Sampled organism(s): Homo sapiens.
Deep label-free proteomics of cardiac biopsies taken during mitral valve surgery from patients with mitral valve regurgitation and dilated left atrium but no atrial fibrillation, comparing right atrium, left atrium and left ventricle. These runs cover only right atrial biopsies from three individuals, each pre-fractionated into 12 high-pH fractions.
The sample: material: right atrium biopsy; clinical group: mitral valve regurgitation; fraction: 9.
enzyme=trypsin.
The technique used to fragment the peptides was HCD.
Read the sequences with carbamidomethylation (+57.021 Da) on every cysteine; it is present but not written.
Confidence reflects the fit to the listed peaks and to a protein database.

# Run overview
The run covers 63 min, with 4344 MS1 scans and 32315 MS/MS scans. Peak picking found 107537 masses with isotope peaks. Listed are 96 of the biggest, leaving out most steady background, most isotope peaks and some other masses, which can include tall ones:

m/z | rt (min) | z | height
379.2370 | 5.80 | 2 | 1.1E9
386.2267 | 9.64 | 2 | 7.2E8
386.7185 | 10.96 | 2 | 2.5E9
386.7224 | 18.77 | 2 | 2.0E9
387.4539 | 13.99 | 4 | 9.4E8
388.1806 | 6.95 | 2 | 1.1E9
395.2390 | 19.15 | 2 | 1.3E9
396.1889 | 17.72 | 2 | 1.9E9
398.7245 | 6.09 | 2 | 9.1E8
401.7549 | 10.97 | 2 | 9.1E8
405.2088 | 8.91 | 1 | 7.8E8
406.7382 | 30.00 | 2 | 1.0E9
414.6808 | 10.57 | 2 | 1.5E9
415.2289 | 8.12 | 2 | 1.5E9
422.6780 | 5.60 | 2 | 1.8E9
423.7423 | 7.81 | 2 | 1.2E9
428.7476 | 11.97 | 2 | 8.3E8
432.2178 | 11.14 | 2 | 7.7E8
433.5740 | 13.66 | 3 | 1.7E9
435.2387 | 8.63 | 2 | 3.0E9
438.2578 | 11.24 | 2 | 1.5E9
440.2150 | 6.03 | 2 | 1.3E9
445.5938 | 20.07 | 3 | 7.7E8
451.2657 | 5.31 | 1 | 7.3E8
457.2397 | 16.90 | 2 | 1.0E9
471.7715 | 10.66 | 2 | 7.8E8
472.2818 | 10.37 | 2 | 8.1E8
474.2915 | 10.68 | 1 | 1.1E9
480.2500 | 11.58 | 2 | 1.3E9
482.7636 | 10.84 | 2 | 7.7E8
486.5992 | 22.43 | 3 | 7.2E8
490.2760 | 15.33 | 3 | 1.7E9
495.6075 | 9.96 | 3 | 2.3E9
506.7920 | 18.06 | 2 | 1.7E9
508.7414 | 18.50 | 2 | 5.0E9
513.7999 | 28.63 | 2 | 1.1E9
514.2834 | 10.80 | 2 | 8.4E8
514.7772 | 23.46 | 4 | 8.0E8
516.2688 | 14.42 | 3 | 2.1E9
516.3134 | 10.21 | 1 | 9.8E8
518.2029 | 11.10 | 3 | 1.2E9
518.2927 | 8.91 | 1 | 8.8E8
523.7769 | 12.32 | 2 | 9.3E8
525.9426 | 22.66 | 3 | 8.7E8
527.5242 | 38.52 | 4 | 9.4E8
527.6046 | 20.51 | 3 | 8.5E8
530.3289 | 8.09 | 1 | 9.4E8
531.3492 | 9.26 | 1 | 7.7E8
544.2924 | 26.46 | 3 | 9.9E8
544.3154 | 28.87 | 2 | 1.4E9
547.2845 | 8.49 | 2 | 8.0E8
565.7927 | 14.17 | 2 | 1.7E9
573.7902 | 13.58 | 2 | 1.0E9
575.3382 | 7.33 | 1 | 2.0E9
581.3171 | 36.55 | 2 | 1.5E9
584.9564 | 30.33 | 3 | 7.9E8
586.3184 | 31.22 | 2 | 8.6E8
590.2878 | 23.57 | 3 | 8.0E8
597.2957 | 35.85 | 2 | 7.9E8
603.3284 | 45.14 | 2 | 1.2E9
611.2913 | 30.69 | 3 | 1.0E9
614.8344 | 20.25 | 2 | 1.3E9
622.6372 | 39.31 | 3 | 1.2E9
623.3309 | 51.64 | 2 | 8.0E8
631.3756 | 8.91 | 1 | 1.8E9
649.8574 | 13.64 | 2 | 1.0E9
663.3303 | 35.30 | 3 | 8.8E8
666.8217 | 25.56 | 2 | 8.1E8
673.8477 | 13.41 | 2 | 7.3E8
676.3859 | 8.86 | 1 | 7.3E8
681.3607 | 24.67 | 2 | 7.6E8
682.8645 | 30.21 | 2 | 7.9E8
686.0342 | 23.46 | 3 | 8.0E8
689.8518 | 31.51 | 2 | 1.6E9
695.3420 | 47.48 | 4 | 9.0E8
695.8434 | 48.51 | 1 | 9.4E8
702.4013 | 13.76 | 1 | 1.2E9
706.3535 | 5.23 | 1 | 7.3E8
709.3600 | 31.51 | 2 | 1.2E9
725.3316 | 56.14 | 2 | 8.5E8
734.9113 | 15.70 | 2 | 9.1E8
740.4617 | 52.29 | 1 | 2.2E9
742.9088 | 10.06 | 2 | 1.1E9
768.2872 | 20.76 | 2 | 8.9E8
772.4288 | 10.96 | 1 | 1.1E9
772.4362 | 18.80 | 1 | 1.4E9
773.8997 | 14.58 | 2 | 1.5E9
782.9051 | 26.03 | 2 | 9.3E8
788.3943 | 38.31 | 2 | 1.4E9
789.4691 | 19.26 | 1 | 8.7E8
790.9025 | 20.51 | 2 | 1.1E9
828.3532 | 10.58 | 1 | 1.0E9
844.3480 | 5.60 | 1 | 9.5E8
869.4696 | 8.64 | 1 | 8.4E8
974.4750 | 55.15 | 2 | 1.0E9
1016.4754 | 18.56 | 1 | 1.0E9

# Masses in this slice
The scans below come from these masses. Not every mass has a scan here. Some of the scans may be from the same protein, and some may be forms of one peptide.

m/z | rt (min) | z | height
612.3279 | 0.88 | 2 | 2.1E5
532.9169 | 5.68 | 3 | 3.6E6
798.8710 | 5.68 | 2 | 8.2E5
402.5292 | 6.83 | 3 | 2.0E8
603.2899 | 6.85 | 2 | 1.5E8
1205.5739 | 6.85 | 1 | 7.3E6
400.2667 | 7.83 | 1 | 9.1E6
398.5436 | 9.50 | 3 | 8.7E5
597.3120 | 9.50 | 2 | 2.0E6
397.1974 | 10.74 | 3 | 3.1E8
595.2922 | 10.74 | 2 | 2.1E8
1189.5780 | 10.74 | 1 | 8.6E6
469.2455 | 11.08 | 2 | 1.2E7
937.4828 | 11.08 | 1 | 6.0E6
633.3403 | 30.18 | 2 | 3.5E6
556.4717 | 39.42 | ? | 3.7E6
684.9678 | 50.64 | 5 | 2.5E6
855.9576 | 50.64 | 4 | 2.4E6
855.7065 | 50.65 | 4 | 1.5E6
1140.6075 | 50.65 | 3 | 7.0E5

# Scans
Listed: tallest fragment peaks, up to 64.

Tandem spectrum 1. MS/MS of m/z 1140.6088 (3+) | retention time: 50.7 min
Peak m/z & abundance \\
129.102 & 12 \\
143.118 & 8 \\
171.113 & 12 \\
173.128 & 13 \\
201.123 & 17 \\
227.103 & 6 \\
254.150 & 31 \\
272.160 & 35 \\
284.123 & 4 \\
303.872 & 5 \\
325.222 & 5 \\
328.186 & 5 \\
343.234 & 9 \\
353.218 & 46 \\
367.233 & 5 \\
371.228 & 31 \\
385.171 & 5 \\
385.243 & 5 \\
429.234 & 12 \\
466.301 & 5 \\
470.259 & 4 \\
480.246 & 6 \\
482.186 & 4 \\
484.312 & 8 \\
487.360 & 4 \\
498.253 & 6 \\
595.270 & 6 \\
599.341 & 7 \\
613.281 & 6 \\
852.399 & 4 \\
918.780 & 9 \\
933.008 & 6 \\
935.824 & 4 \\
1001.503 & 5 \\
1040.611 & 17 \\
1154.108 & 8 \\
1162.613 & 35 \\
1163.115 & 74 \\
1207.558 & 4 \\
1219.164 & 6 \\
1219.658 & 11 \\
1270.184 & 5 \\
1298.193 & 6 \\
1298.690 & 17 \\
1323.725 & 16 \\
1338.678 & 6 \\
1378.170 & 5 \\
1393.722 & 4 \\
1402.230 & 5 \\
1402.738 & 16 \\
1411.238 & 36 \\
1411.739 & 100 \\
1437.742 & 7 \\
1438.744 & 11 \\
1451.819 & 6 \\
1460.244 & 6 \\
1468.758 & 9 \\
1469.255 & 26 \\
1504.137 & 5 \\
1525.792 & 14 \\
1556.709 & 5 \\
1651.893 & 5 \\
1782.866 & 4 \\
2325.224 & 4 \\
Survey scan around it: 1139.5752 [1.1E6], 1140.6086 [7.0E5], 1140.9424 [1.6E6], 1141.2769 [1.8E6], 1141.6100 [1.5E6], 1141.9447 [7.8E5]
Peak identities: 129.102 is y(1)-H2O, 143.118 is a(2), 171.113 is b(2), 173.128 is int(VT-CO), 201.123 is int(VT), 227.103 is int(PE), 254.150 is b(3)-H2O, 272.160 is b(3), 284.123 is int(PEG), 328.186 is int(VID), 343.234 is a(4), 353.218 is b(4)-H2O, 371.228 is b(4), 385.171 is int(PEGT), 429.234 is int(TVID), 466.301 is b(5)-H2O, 484.312 is b(5), 487.360 is y(4), 498.253 is int(PEGTI), 599.341 is b(6), 933.008 is y(17)²⁺, 1040.611 is y(9), 1154.108 is y(21)-NH3²⁺, 1162.613 is y(21)²⁺, 1163.115 is y(21)²⁺+i, 1219.164 is y(22)²⁺, 1219.658 is y(22)²⁺+i, 1298.193 is y(24)²⁺, 1298.690 is y(24)²⁺+i, 1323.725 is y(12), 1402.230 is y(26)-H2O²⁺, 1402.738 is y(26)-H2O²⁺+i, 1411.238 is y(26)²⁺, 1411.739 is y(26)²⁺+i, 1451.819 is y(13), 1460.244 is y(27)-NH3²⁺, 1468.758 is y(27)²⁺, 1469.255 is y(27)²⁺+i, 1651.893 is y(15)
ID: AVTVIDPEGTIPTNFNVAEKPADHSLSEVKLK
Estimated confidence: 90%
Close rivals: none found
Source protein: Cardiomyopathy-associated protein 5 (CMYA5, Q8N3K9)

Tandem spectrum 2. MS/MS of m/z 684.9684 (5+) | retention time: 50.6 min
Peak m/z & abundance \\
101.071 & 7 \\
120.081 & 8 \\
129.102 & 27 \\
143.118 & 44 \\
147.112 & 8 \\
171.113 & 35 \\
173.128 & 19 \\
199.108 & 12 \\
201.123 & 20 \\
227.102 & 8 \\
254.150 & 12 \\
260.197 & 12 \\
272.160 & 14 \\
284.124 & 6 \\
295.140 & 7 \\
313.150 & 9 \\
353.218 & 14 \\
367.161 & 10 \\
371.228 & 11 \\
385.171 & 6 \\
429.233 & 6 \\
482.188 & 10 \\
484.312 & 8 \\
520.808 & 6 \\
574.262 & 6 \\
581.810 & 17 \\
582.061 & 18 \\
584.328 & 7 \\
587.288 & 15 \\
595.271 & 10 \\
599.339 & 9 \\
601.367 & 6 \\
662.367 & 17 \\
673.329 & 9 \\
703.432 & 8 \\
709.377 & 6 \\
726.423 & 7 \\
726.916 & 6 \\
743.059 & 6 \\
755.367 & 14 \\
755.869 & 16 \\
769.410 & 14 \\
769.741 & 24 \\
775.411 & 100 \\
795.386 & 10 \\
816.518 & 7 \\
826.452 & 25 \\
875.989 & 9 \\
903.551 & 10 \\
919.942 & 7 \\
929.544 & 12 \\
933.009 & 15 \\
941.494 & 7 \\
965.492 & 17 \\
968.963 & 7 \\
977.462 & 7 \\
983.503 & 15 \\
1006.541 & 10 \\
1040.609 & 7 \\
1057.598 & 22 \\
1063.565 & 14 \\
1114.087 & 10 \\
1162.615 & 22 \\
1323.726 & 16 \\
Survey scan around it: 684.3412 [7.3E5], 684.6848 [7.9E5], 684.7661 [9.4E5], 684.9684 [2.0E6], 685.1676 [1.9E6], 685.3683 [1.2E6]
Peak identities: 120.081 is immonium F, 129.102 is y(1)-H2O, 143.118 is a(2), 147.112 is y(1), 171.113 is b(2), 173.128 is int(VT-CO), 199.108 is int(PT), 201.123 is int(VT), 227.102 is int(PE), 254.150 is b(3)-H2O, 260.197 is y(2), 272.160 is b(3), 284.124 is int(PEG), 295.140 is int(PTN-H2O), 313.150 is int(PTN), 353.218 is b(4)-H2O, 371.228 is b(4), 385.171 is int(PEGT), 429.233 is int(TVID), 484.312 is b(5), 520.808 is y(9)²⁺, 574.262 is int(PTNFN), 584.328 is y(16)³⁺, 599.339 is b(6), 662.367 is y(12)²⁺, 673.329 is int(PTNFNV), 703.432 is y(6), 709.377 is y(19)³⁺, 743.059 is y(20)³⁺, 775.411 is y(21)³⁺, 816.518 is y(7), 826.452 is y(15)²⁺, 875.989 is y(16)²⁺, 903.551 is y(8), 933.009 is y(17)²⁺, 965.492 is b(10)-H2O, 983.503 is b(10), 1006.541 is y(18)²⁺, 1040.609 is y(9), 1063.565 is y(19)²⁺, 1114.087 is y(20)²⁺, 1162.615 is y(21)²⁺, 1323.726 is y(12)
ID: AVTVIDPEGTIPTNFNVAEKPADHSLSEVKLK at M+1
Estimated confidence: 99%
Close rivals: none found
Source protein: Cardiomyopathy-associated protein 5 (CMYA5, Q8N3K9)

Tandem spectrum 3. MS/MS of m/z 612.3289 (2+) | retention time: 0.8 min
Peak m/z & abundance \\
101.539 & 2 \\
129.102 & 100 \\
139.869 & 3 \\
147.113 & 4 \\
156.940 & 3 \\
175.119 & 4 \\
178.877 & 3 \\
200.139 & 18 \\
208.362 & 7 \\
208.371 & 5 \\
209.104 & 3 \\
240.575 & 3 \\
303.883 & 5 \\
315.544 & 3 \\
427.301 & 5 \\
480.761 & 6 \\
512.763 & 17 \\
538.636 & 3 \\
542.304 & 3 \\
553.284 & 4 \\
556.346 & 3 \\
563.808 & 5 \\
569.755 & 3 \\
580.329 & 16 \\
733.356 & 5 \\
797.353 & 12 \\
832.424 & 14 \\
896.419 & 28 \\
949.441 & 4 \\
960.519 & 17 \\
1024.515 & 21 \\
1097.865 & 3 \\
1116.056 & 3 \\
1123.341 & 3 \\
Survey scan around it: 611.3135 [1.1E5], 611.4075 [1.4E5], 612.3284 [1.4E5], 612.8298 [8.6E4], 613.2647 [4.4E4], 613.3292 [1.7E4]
Peak identities: none
ID: no confident match

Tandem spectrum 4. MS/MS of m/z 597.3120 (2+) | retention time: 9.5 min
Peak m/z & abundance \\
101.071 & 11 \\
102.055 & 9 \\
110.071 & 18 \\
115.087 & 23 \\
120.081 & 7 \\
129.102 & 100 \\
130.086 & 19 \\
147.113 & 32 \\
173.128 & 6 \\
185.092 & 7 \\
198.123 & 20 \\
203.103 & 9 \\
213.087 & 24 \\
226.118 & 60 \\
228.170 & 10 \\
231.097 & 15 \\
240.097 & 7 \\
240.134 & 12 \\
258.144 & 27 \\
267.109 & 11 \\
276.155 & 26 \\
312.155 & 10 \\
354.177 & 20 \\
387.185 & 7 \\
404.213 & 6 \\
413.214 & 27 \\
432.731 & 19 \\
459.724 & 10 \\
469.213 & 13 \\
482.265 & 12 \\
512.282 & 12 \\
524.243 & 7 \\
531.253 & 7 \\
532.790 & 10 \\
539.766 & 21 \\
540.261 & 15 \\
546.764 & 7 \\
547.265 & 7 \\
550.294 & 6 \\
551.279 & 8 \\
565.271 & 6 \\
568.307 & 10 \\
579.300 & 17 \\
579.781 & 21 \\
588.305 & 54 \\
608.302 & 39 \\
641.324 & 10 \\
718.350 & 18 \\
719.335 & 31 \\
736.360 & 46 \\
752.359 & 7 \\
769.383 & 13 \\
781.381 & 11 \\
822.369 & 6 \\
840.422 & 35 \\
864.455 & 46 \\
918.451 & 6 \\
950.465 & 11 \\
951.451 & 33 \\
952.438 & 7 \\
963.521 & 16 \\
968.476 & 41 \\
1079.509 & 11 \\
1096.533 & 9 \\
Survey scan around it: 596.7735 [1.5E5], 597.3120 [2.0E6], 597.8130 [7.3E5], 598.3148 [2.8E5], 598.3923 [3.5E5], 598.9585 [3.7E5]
Peak identities: 101.071 is immonium Q, 102.055 is a(1), 120.081 is immonium F, 129.102 is y(1)-H2O, 130.086 is y(1)-NH3, 147.113 is y(1), 203.103 is a(2), 213.087 is b(2)-H2O, 228.170 is int(VK), 231.097 is b(2), 258.144 is y(2)-H2O, 276.155 is y(2), 312.155 is b(3)-H2O, 387.185 is y(3)-NH3, 404.213 is y(3), 432.731 is y(7)²⁺, 482.265 is y(8)²⁺, 532.790 is y(9)²⁺, 551.279 is y(4), 568.307 is b(5)-H2O, 588.305 is prec-H2O²⁺, 608.302 is y(5), 718.350 is y(6)-H2O, 719.335 is y(6)-NH3, 736.360 is y(6), 864.455 is y(7), 963.521 is y(8)
ID: ETVKQGFQEK
Estimated confidence: 99%
Close rivals: none found
Source protein: Cardiomyopathy-associated protein 5 (CMYA5, Q8N3K9)

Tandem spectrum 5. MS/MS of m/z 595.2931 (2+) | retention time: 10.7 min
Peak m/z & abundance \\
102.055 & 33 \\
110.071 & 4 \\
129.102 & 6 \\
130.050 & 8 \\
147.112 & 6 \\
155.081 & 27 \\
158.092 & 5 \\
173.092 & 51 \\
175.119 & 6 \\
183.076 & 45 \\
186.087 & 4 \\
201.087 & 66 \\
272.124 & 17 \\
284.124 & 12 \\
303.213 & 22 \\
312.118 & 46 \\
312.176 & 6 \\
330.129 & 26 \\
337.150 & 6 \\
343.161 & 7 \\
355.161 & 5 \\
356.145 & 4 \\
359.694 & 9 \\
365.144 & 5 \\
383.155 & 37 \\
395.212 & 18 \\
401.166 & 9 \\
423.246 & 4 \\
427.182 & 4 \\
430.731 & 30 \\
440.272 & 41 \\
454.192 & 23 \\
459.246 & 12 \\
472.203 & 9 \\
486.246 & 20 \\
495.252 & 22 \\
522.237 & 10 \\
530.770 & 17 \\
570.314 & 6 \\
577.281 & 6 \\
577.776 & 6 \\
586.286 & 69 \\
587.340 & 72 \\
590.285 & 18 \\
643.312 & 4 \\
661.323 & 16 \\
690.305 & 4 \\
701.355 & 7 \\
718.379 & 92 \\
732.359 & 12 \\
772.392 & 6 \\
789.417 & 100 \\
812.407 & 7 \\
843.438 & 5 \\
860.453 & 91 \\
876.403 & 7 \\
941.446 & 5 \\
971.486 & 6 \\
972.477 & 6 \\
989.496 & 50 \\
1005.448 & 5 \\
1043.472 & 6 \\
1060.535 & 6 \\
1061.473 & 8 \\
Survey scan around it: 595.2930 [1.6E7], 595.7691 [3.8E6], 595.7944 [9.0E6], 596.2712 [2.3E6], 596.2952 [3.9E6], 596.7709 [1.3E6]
Peak identities: 102.055 is a(1), 110.071 is immonium H, 129.102 is y(1)-H2O, 147.112 is y(1), 173.092 is a(2), 183.076 is b(2)-H2O, 201.087 is b(2), 272.124 is int(AEA), 303.213 is y(2), 312.118 is b(3)-H2O, 330.129 is b(3), 343.161 is int(AEAA), 359.694 is y(5)²⁺, 383.155 is b(4)-H2O, 395.212 is y(6)²⁺, 401.166 is b(4), 423.246 is y(3)-NH3, 430.731 is y(7)²⁺, 440.272 is y(3), 454.192 is b(5)-H2O, 472.203 is b(5), 486.246 is y(8)-H2O²⁺, 495.252 is y(8)²⁺, 522.237 is b(9)²⁺, 530.770 is y(9)²⁺, 570.314 is y(4)-NH3, 586.286 is prec-H2O²⁺, 587.340 is y(4), 701.355 is y(5)-NH3, 718.379 is y(5), 772.392 is y(6)-NH3, 789.417 is y(6), 860.453 is y(7), 971.486 is y(8)-H2O, 972.477 is y(8)-NH3, 989.496 is y(8), 1043.472 is b(9), 1060.535 is y(9)
ID: EAEAAMFHRK
Estimated confidence: 99%
Close rivals: none found
Source protein: a variant or close relative of Pyruvate kinase PKM (PKM, P14618)

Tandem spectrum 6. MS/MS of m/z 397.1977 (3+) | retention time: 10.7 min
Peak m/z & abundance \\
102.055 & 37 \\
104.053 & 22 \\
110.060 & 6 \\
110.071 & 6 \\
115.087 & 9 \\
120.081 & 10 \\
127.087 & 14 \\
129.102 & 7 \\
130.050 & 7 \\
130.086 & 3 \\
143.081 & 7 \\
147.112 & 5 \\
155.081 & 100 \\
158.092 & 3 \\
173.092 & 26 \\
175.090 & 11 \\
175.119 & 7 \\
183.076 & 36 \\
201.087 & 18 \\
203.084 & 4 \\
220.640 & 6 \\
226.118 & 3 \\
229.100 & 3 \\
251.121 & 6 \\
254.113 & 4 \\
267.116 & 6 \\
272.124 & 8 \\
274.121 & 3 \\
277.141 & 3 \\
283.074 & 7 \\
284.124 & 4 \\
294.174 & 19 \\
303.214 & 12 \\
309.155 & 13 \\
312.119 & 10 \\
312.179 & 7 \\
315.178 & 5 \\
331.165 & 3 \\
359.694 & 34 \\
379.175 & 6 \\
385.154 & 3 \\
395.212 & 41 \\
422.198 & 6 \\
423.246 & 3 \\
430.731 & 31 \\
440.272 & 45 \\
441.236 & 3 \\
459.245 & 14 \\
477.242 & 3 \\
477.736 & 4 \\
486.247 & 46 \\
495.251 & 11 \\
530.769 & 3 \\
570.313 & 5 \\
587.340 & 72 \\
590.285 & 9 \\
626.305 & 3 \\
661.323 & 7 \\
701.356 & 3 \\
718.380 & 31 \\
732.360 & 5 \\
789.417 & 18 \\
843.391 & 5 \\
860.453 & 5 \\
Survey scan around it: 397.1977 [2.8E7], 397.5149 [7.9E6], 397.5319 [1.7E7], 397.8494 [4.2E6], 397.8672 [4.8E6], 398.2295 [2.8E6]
The same neutral mass as scan 5, at another charge and at about the same time. Shared peaks include that scan's y(5), y(5)²⁺, y(6), y(6)²⁺, y(7), y(7)²⁺, y(8)²⁺ and y(9)²⁺.
Peak identities: 102.055 is a(1), 104.053 is immonium M, 110.071 is immonium H, 115.087 is int(AA-CO), 120.081 is immonium F, 129.102 is y(1)-H2O, 130.086 is y(1)-NH3, 143.081 is int(AA), 147.112 is y(1), 173.092 is a(2), 175.090 is int(AM-CO), 183.076 is b(2)-H2O, 201.087 is b(2), 203.084 is int(AM), 220.640 is y(3)²⁺, 254.113 is int(AEA-H2O), 272.124 is int(AEA), 274.121 is int(AAM), 294.174 is y(4)²⁺, 303.214 is y(2), 312.119 is b(3)-H2O, 359.694 is y(5)²⁺, 395.212 is y(6)²⁺, 423.246 is y(3)-NH3, 430.731 is y(7)²⁺, 440.272 is y(3), 441.236 is int(FHR), 486.247 is y(8)-H2O²⁺, 495.251 is y(8)²⁺, 530.769 is y(9)²⁺, 570.313 is y(4)-NH3, 587.340 is y(4), 701.356 is y(5)-NH3, 718.380 is y(5), 789.417 is y(6), 860.453 is y(7)
ID: EAEAAMFHRK
Estimated confidence: 99%
Close rivals: none found
Source protein: a variant or close relative of Pyruvate kinase PKM (PKM, P14618)

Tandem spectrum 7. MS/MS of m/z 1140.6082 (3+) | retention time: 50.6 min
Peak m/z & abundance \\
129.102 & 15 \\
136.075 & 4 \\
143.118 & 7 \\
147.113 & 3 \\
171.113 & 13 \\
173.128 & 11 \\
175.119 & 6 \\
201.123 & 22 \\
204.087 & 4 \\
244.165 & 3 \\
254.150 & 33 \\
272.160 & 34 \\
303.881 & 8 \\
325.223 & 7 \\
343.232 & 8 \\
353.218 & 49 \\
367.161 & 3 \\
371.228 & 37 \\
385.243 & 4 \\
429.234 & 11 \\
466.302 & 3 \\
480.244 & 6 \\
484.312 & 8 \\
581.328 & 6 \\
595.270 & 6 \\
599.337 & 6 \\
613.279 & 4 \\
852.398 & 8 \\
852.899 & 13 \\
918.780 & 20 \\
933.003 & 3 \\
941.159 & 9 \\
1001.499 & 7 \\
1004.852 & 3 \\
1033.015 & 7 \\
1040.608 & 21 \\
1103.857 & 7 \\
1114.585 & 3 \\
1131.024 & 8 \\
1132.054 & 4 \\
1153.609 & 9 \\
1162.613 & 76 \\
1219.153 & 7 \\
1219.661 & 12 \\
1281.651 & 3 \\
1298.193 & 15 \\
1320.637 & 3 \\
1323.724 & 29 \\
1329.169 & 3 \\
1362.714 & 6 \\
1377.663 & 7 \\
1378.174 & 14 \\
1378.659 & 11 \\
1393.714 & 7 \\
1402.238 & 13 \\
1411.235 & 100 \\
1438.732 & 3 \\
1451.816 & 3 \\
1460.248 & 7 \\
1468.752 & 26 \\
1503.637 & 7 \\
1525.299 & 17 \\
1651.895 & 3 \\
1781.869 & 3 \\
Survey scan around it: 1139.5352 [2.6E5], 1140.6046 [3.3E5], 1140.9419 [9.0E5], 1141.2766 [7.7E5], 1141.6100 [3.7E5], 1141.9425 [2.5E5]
The same precursor as scan 1 and at about the same time. The peaks in common include scan 1's y(13), y(15), y(17)²⁺, y(21)²⁺, y(22)²⁺, y(24)²⁺, y(26)²⁺ and y(27)²⁺.
Peak identities: 129.102 is y(1)-H2O, 143.118 is a(2), 147.113 is y(1), 171.113 is b(2), 173.128 is int(VT-CO), 201.123 is int(VT), 244.165 is a(3), 254.150 is b(3)-H2O, 272.160 is b(3), 343.232 is a(4), 353.218 is b(4)-H2O, 371.228 is b(4), 429.234 is int(TVID), 466.302 is b(5)-H2O, 484.312 is b(5), 581.328 is b(6)-H2O, 599.337 is b(6), 933.003 is y(17)²⁺, 1040.608 is y(9), 1153.609 is y(21)-H2O²⁺, 1162.613 is y(21)²⁺, 1219.153 is y(22)²⁺, 1219.661 is y(22)²⁺+i, 1298.193 is y(24)²⁺, 1323.724 is y(12), 1362.714 is y(25)²⁺, 1402.238 is y(26)-H2O²⁺, 1411.235 is y(26)²⁺, 1451.816 is y(13), 1460.248 is y(27)-NH3²⁺, 1468.752 is y(27)²⁺, 1525.299 is y(28)²⁺, 1651.895 is y(15)
ID: AVTVIDPEGTIPTNFNVAEKPADHSLSEVKLK
Estimated confidence: 90%
Close rivals: none found
Source protein: Cardiomyopathy-associated protein 5 (CMYA5, Q8N3K9)

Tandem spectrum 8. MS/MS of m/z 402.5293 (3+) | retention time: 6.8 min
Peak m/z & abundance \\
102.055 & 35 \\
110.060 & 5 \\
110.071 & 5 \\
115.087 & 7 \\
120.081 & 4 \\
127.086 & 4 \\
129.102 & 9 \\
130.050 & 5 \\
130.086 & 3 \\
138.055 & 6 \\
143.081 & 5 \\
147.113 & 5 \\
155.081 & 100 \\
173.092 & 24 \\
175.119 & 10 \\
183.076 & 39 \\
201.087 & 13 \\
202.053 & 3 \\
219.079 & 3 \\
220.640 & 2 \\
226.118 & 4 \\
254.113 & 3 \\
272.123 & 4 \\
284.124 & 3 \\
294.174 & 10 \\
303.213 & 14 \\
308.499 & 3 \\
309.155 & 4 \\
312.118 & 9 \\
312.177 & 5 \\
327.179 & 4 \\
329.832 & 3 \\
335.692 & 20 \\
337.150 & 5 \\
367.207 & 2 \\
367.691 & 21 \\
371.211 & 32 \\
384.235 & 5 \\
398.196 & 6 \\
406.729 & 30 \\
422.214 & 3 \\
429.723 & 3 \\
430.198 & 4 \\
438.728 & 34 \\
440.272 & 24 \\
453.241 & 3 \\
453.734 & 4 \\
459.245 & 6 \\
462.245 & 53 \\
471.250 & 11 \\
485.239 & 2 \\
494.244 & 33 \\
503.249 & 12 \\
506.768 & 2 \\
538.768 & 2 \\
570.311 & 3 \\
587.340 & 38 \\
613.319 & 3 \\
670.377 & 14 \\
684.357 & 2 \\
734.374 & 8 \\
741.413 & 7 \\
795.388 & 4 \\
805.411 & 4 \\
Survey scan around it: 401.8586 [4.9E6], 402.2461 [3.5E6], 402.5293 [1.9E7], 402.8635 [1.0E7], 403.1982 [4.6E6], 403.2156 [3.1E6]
Relative to scan 5, the neutral mass is about 15.99 Da heavier. Shared peaks include that scan's b(2), y(1), y(2), y(3) and y(4). Shifted by that mass, divided by the ion's charge: that scan's y(5) to 734.374, y(5)²⁺ to 367.691, y(6) to 805.411, y(7)²⁺ to 438.728, y(8)²⁺ to 503.249.
Peak identities: 102.055 is a(1), 110.071 is immonium H, 115.087 is int(AA-CO), 120.081 is immonium F, 129.102 is y(1)-H2O, 130.086 is y(1)-NH3, 143.081 is int(AA), 147.113 is y(1), 173.092 is a(2), 183.076 is b(2)-H2O, 201.087 is b(2), 219.079 is int(AM[+15.9949]), 220.640 is y(3)²⁺, 254.113 is int(AEA-H2O), 272.123 is int(AEA), 294.174 is y(4)²⁺, 303.213 is y(2), 312.118 is b(3)-H2O, 335.692 is y(5)-CH4SO²⁺, 367.691 is y(5)²⁺, 406.729 is y(7)-CH4SO²⁺, 438.728 is y(7)²⁺, 440.272 is y(3), 471.250 is y(8)-CH4SO²⁺, 494.244 is y(8)-H2O²⁺, 503.249 is y(8)²⁺, 506.768 is y(9)-CH4SO²⁺, 538.768 is y(9)²⁺, 570.311 is y(4)-NH3, 587.340 is y(4), 670.377 is y(5)-CH4SO, 734.374 is y(5), 741.413 is y(6)-CH4SO, 805.411 is y(6)
ID: EAEAAM[+15.9949]FHRK
Estimated confidence: 99%
Close rivals: none found
Source protein: a variant or close relative of Pyruvate kinase PKM (PKM, P14618)

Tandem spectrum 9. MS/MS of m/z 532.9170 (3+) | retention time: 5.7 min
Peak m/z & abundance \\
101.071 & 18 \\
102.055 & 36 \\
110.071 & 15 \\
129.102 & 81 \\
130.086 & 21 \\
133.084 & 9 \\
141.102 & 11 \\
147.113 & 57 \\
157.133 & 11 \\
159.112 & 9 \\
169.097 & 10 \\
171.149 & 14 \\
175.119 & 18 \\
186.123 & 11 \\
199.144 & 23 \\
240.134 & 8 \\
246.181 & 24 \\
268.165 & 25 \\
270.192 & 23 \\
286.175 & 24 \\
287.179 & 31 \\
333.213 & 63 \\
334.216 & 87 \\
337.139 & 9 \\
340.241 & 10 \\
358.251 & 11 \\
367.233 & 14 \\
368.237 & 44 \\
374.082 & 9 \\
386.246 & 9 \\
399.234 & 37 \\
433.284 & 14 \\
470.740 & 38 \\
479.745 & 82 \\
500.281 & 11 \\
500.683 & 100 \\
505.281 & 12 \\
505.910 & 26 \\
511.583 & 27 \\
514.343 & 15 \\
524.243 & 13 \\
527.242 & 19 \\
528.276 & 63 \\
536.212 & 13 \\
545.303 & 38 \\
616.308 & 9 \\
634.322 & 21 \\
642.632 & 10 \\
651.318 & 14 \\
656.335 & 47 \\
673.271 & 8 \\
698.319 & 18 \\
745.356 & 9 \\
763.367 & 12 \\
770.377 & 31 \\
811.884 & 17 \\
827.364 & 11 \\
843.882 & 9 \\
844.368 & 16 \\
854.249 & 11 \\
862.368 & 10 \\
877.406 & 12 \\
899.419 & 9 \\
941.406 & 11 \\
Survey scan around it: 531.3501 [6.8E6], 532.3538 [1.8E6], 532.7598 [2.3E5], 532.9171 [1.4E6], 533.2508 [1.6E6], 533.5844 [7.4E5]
Peak identities: 101.071 is immonium Q, 102.055 is immonium E, 129.102 is y(1)-H2O, 130.086 is y(1)-NH3, 147.113 is y(1), 270.192 is b(2), 399.234 is b(3), 500.281 is a(4), 505.281 is y(4)-CH4SO, 511.583 is prec-CH4SO³⁺, 527.242 is prec-NH3³⁺, 528.276 is b(4), 634.322 is y(5)-CH4SO, 656.335 is b(5), 698.319 is y(5), 763.367 is y(6)-CH4SO, 770.377 is b(6), 827.364 is y(6), 877.406 is y(7)-CH4SO, 899.419 is b(7), 941.406 is y(7)
ID: RLEEQNEEM[+15.9949]M[+15.9949]KK
Estimated confidence: 99%
Close rivals: none found
Source protein: Cardiomyopathy-associated protein 5 (CMYA5, Q8N3K9)

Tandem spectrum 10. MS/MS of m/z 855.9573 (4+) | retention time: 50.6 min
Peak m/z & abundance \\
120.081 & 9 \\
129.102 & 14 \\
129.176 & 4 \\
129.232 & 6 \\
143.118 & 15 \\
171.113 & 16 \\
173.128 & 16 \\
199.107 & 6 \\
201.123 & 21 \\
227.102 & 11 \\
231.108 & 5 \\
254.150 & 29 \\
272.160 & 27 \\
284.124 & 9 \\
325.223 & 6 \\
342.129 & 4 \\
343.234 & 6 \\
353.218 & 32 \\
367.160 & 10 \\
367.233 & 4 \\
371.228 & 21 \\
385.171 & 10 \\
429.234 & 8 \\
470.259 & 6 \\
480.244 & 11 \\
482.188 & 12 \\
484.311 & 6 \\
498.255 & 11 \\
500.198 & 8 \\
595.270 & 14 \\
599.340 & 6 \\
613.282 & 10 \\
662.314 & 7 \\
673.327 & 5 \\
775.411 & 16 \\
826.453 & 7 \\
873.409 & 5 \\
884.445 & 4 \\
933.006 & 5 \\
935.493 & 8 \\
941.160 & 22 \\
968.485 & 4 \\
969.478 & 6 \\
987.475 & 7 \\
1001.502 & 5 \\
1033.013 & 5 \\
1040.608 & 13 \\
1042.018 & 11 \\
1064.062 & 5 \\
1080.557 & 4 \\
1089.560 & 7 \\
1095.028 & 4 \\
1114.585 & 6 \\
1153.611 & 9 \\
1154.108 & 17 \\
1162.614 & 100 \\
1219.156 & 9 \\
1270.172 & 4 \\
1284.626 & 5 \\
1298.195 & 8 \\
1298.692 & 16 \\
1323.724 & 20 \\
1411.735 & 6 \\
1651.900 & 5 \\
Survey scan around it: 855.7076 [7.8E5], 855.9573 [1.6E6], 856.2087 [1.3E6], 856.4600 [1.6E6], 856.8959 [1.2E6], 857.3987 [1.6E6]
Peak identities: 120.081 is immonium F, 129.102 is y(1)-H2O, 143.118 is a(2), 171.113 is b(2), 173.128 is int(VT-CO), 199.107 is int(PT), 201.123 is int(VT), 227.102 is int(PE), 254.150 is b(3)-H2O, 272.160 is b(3), 284.124 is int(PEG), 342.129 is int(DPE), 343.234 is a(4), 353.218 is b(4)-H2O, 371.228 is b(4), 385.171 is int(PEGT), 429.234 is int(TVID), 484.311 is b(5), 498.255 is int(PEGTI), 599.340 is b(6), 673.327 is int(PTNFNV), 775.411 is y(21)³⁺, 826.453 is y(15)²⁺, 933.006 is y(17)²⁺, 941.160 is y(26)³⁺, 1040.608 is y(9), 1153.611 is y(21)-H2O²⁺, 1154.108 is y(21)-NH3²⁺, 1162.614 is y(21)²⁺, 1219.156 is y(22)²⁺, 1298.195 is y(24)²⁺, 1298.692 is y(24)²⁺+i, 1323.724 is y(12), 1651.900 is y(15)
ID: AVTVIDPEGTIPTNFNVAEKPADHSLSEVKLK at M+1
Estimated confidence: 90%
Close rivals: none found
Source protein: Cardiomyopathy-associated protein 5 (CMYA5, Q8N3K9)

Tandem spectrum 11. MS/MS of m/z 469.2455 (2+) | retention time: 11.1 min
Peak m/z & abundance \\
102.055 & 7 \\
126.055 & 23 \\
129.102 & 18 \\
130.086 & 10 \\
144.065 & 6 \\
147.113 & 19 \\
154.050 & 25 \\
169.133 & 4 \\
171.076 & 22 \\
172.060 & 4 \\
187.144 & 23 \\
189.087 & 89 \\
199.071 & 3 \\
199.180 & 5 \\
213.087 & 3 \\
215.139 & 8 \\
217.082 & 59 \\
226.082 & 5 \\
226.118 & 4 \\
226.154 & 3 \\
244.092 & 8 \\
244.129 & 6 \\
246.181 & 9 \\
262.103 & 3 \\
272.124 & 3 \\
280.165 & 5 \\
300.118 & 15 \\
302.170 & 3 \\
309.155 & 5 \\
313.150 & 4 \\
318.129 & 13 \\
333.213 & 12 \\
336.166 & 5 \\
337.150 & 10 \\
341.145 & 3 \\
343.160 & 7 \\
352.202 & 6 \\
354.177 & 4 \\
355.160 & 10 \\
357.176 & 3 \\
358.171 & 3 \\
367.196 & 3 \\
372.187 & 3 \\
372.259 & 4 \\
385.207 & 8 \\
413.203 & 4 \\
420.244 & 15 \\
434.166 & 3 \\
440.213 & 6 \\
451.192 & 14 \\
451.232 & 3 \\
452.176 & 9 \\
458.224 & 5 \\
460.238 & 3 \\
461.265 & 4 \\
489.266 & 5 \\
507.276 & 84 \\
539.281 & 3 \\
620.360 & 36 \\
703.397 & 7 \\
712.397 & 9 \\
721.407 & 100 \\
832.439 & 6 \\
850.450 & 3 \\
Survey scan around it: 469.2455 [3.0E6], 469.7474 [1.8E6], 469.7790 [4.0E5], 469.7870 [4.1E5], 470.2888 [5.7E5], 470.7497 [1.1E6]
Peak identities: 102.055 is immonium E, 129.102 is y(1)-H2O, 130.086 is y(1)-NH3, 147.113 is y(1), 187.144 is int(TI-CO), 189.087 is a(2), 199.071 is b(2)-H2O, 215.139 is int(TI), 217.082 is b(2), 244.092 is int(SSS-H2O), 246.181 is y(2), 262.103 is int(SSS), 300.118 is b(3)-H2O, 302.170 is y(6)-NH3²⁺, 318.129 is b(3), 333.213 is y(3), 352.202 is y(7)-H2O²⁺, 413.203 is b(4)-H2O, 420.244 is y(4), 460.238 is prec-H2O²⁺, 489.266 is y(5)-H2O, 507.276 is y(5), 620.360 is y(6), 703.397 is y(7)-H2O, 721.407 is y(7), 832.439 is y(8)-H2O, 850.450 is y(8)
ID: SETISSSVK
Estimated confidence: 99%
Close rivals: none found
Source protein: Cardiomyopathy-associated protein 5 (CMYA5, Q8N3K9)

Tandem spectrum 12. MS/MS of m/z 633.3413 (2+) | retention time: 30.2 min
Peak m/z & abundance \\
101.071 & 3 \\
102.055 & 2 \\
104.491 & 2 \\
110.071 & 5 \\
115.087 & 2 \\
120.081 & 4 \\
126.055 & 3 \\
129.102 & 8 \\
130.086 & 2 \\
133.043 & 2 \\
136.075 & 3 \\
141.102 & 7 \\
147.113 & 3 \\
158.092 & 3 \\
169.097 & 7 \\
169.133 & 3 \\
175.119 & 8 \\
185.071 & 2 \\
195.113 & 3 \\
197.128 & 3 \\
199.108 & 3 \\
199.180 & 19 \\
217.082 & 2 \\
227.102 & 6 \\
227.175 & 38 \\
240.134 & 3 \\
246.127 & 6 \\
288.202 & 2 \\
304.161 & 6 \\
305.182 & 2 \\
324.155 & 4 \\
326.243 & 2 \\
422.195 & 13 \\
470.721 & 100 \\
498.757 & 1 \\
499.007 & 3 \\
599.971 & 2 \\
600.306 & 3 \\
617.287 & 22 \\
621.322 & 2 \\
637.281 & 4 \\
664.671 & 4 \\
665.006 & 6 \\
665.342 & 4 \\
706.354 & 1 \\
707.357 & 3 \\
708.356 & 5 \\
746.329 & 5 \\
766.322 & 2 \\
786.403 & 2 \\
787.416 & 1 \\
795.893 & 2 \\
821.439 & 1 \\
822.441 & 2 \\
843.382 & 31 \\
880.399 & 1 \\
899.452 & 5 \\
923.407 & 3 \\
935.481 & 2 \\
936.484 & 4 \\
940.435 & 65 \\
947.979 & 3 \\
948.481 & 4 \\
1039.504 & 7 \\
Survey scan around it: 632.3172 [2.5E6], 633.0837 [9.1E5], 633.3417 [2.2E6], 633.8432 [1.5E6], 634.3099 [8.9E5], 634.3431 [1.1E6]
Peak identities: 102.055 is immonium E, 158.092 is y(1)-NH3, 169.133 is int(VP-CO), 175.119 is y(1), 195.113 is int(PP), 197.128 is int(VP), 199.108 is int(PE-CO), 199.180 is a(2), 217.082 is int(SE), 227.102 is int(PE), 227.175 is b(2), 304.161 is y(2), 324.155 is int(PPE), 326.243 is b(3), 422.195 is y(7)²⁺, 470.721 is y(8)²⁺, 617.287 is y(5), 637.281 is int(PPEPSE), 746.329 is y(6), 843.382 is y(7), 923.407 is y(8)-NH3, 940.435 is y(8), 1039.504 is y(9)
ID: ILVPPEPSEER
Estimated confidence: 99%
Close rivals: none found
Source protein: Cardiomyopathy-associated protein 5 (CMYA5, Q8N3K9)

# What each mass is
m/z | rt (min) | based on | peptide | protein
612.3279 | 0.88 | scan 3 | unlabelled | -
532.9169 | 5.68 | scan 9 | RLEEQNEEM[+15.9949]M[+15.9949]KK | CMYA5
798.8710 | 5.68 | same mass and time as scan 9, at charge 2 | RLEEQNEEM[+15.9949]M[+15.9949]KK | CMYA5
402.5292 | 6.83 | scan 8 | EAEAAM[+15.9949]FHRK | a variant or close relative of PKM
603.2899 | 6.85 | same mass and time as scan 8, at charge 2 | EAEAAM[+15.9949]FHRK | a variant or close relative of PKM
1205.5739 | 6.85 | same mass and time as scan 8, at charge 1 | EAEAAM[+15.9949]FHRK | a variant or close relative of PKM
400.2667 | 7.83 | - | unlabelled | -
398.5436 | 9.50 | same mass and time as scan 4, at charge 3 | ETVKQGFQEK | CMYA5
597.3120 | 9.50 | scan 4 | ETVKQGFQEK | CMYA5
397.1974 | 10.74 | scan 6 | EAEAAMFHRK | a variant or close relative of PKM
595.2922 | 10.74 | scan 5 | EAEAAMFHRK | a variant or close relative of PKM
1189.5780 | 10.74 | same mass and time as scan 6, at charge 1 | EAEAAMFHRK | a variant or close relative of PKM
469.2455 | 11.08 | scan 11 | SETISSSVK | CMYA5
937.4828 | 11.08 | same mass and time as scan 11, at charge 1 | SETISSSVK | CMYA5
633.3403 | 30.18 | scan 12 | ILVPPEPSEER | CMYA5
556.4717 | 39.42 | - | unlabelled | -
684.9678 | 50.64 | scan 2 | AVTVIDPEGTIPTNFNVAEKPADHSLSEVKLK at M+1 | CMYA5
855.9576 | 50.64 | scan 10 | AVTVIDPEGTIPTNFNVAEKPADHSLSEVKLK at M+1 | CMYA5
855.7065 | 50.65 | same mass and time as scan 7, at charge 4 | AVTVIDPEGTIPTNFNVAEKPADHSLSEVKLK | CMYA5
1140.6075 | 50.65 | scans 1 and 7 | AVTVIDPEGTIPTNFNVAEKPADHSLSEVKLK | CMYA5

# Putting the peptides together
- Scans 1, 2, 4, 7, 9, 10, 11 and 12: 5 peptides of Cardiomyopathy-associated protein 5 (CMYA5, Q8N3K9). These scans cover residues 2062-2070, 2213-2244, 2692-2701, 3401-3411 and 3587-3598 of its 4069 residues.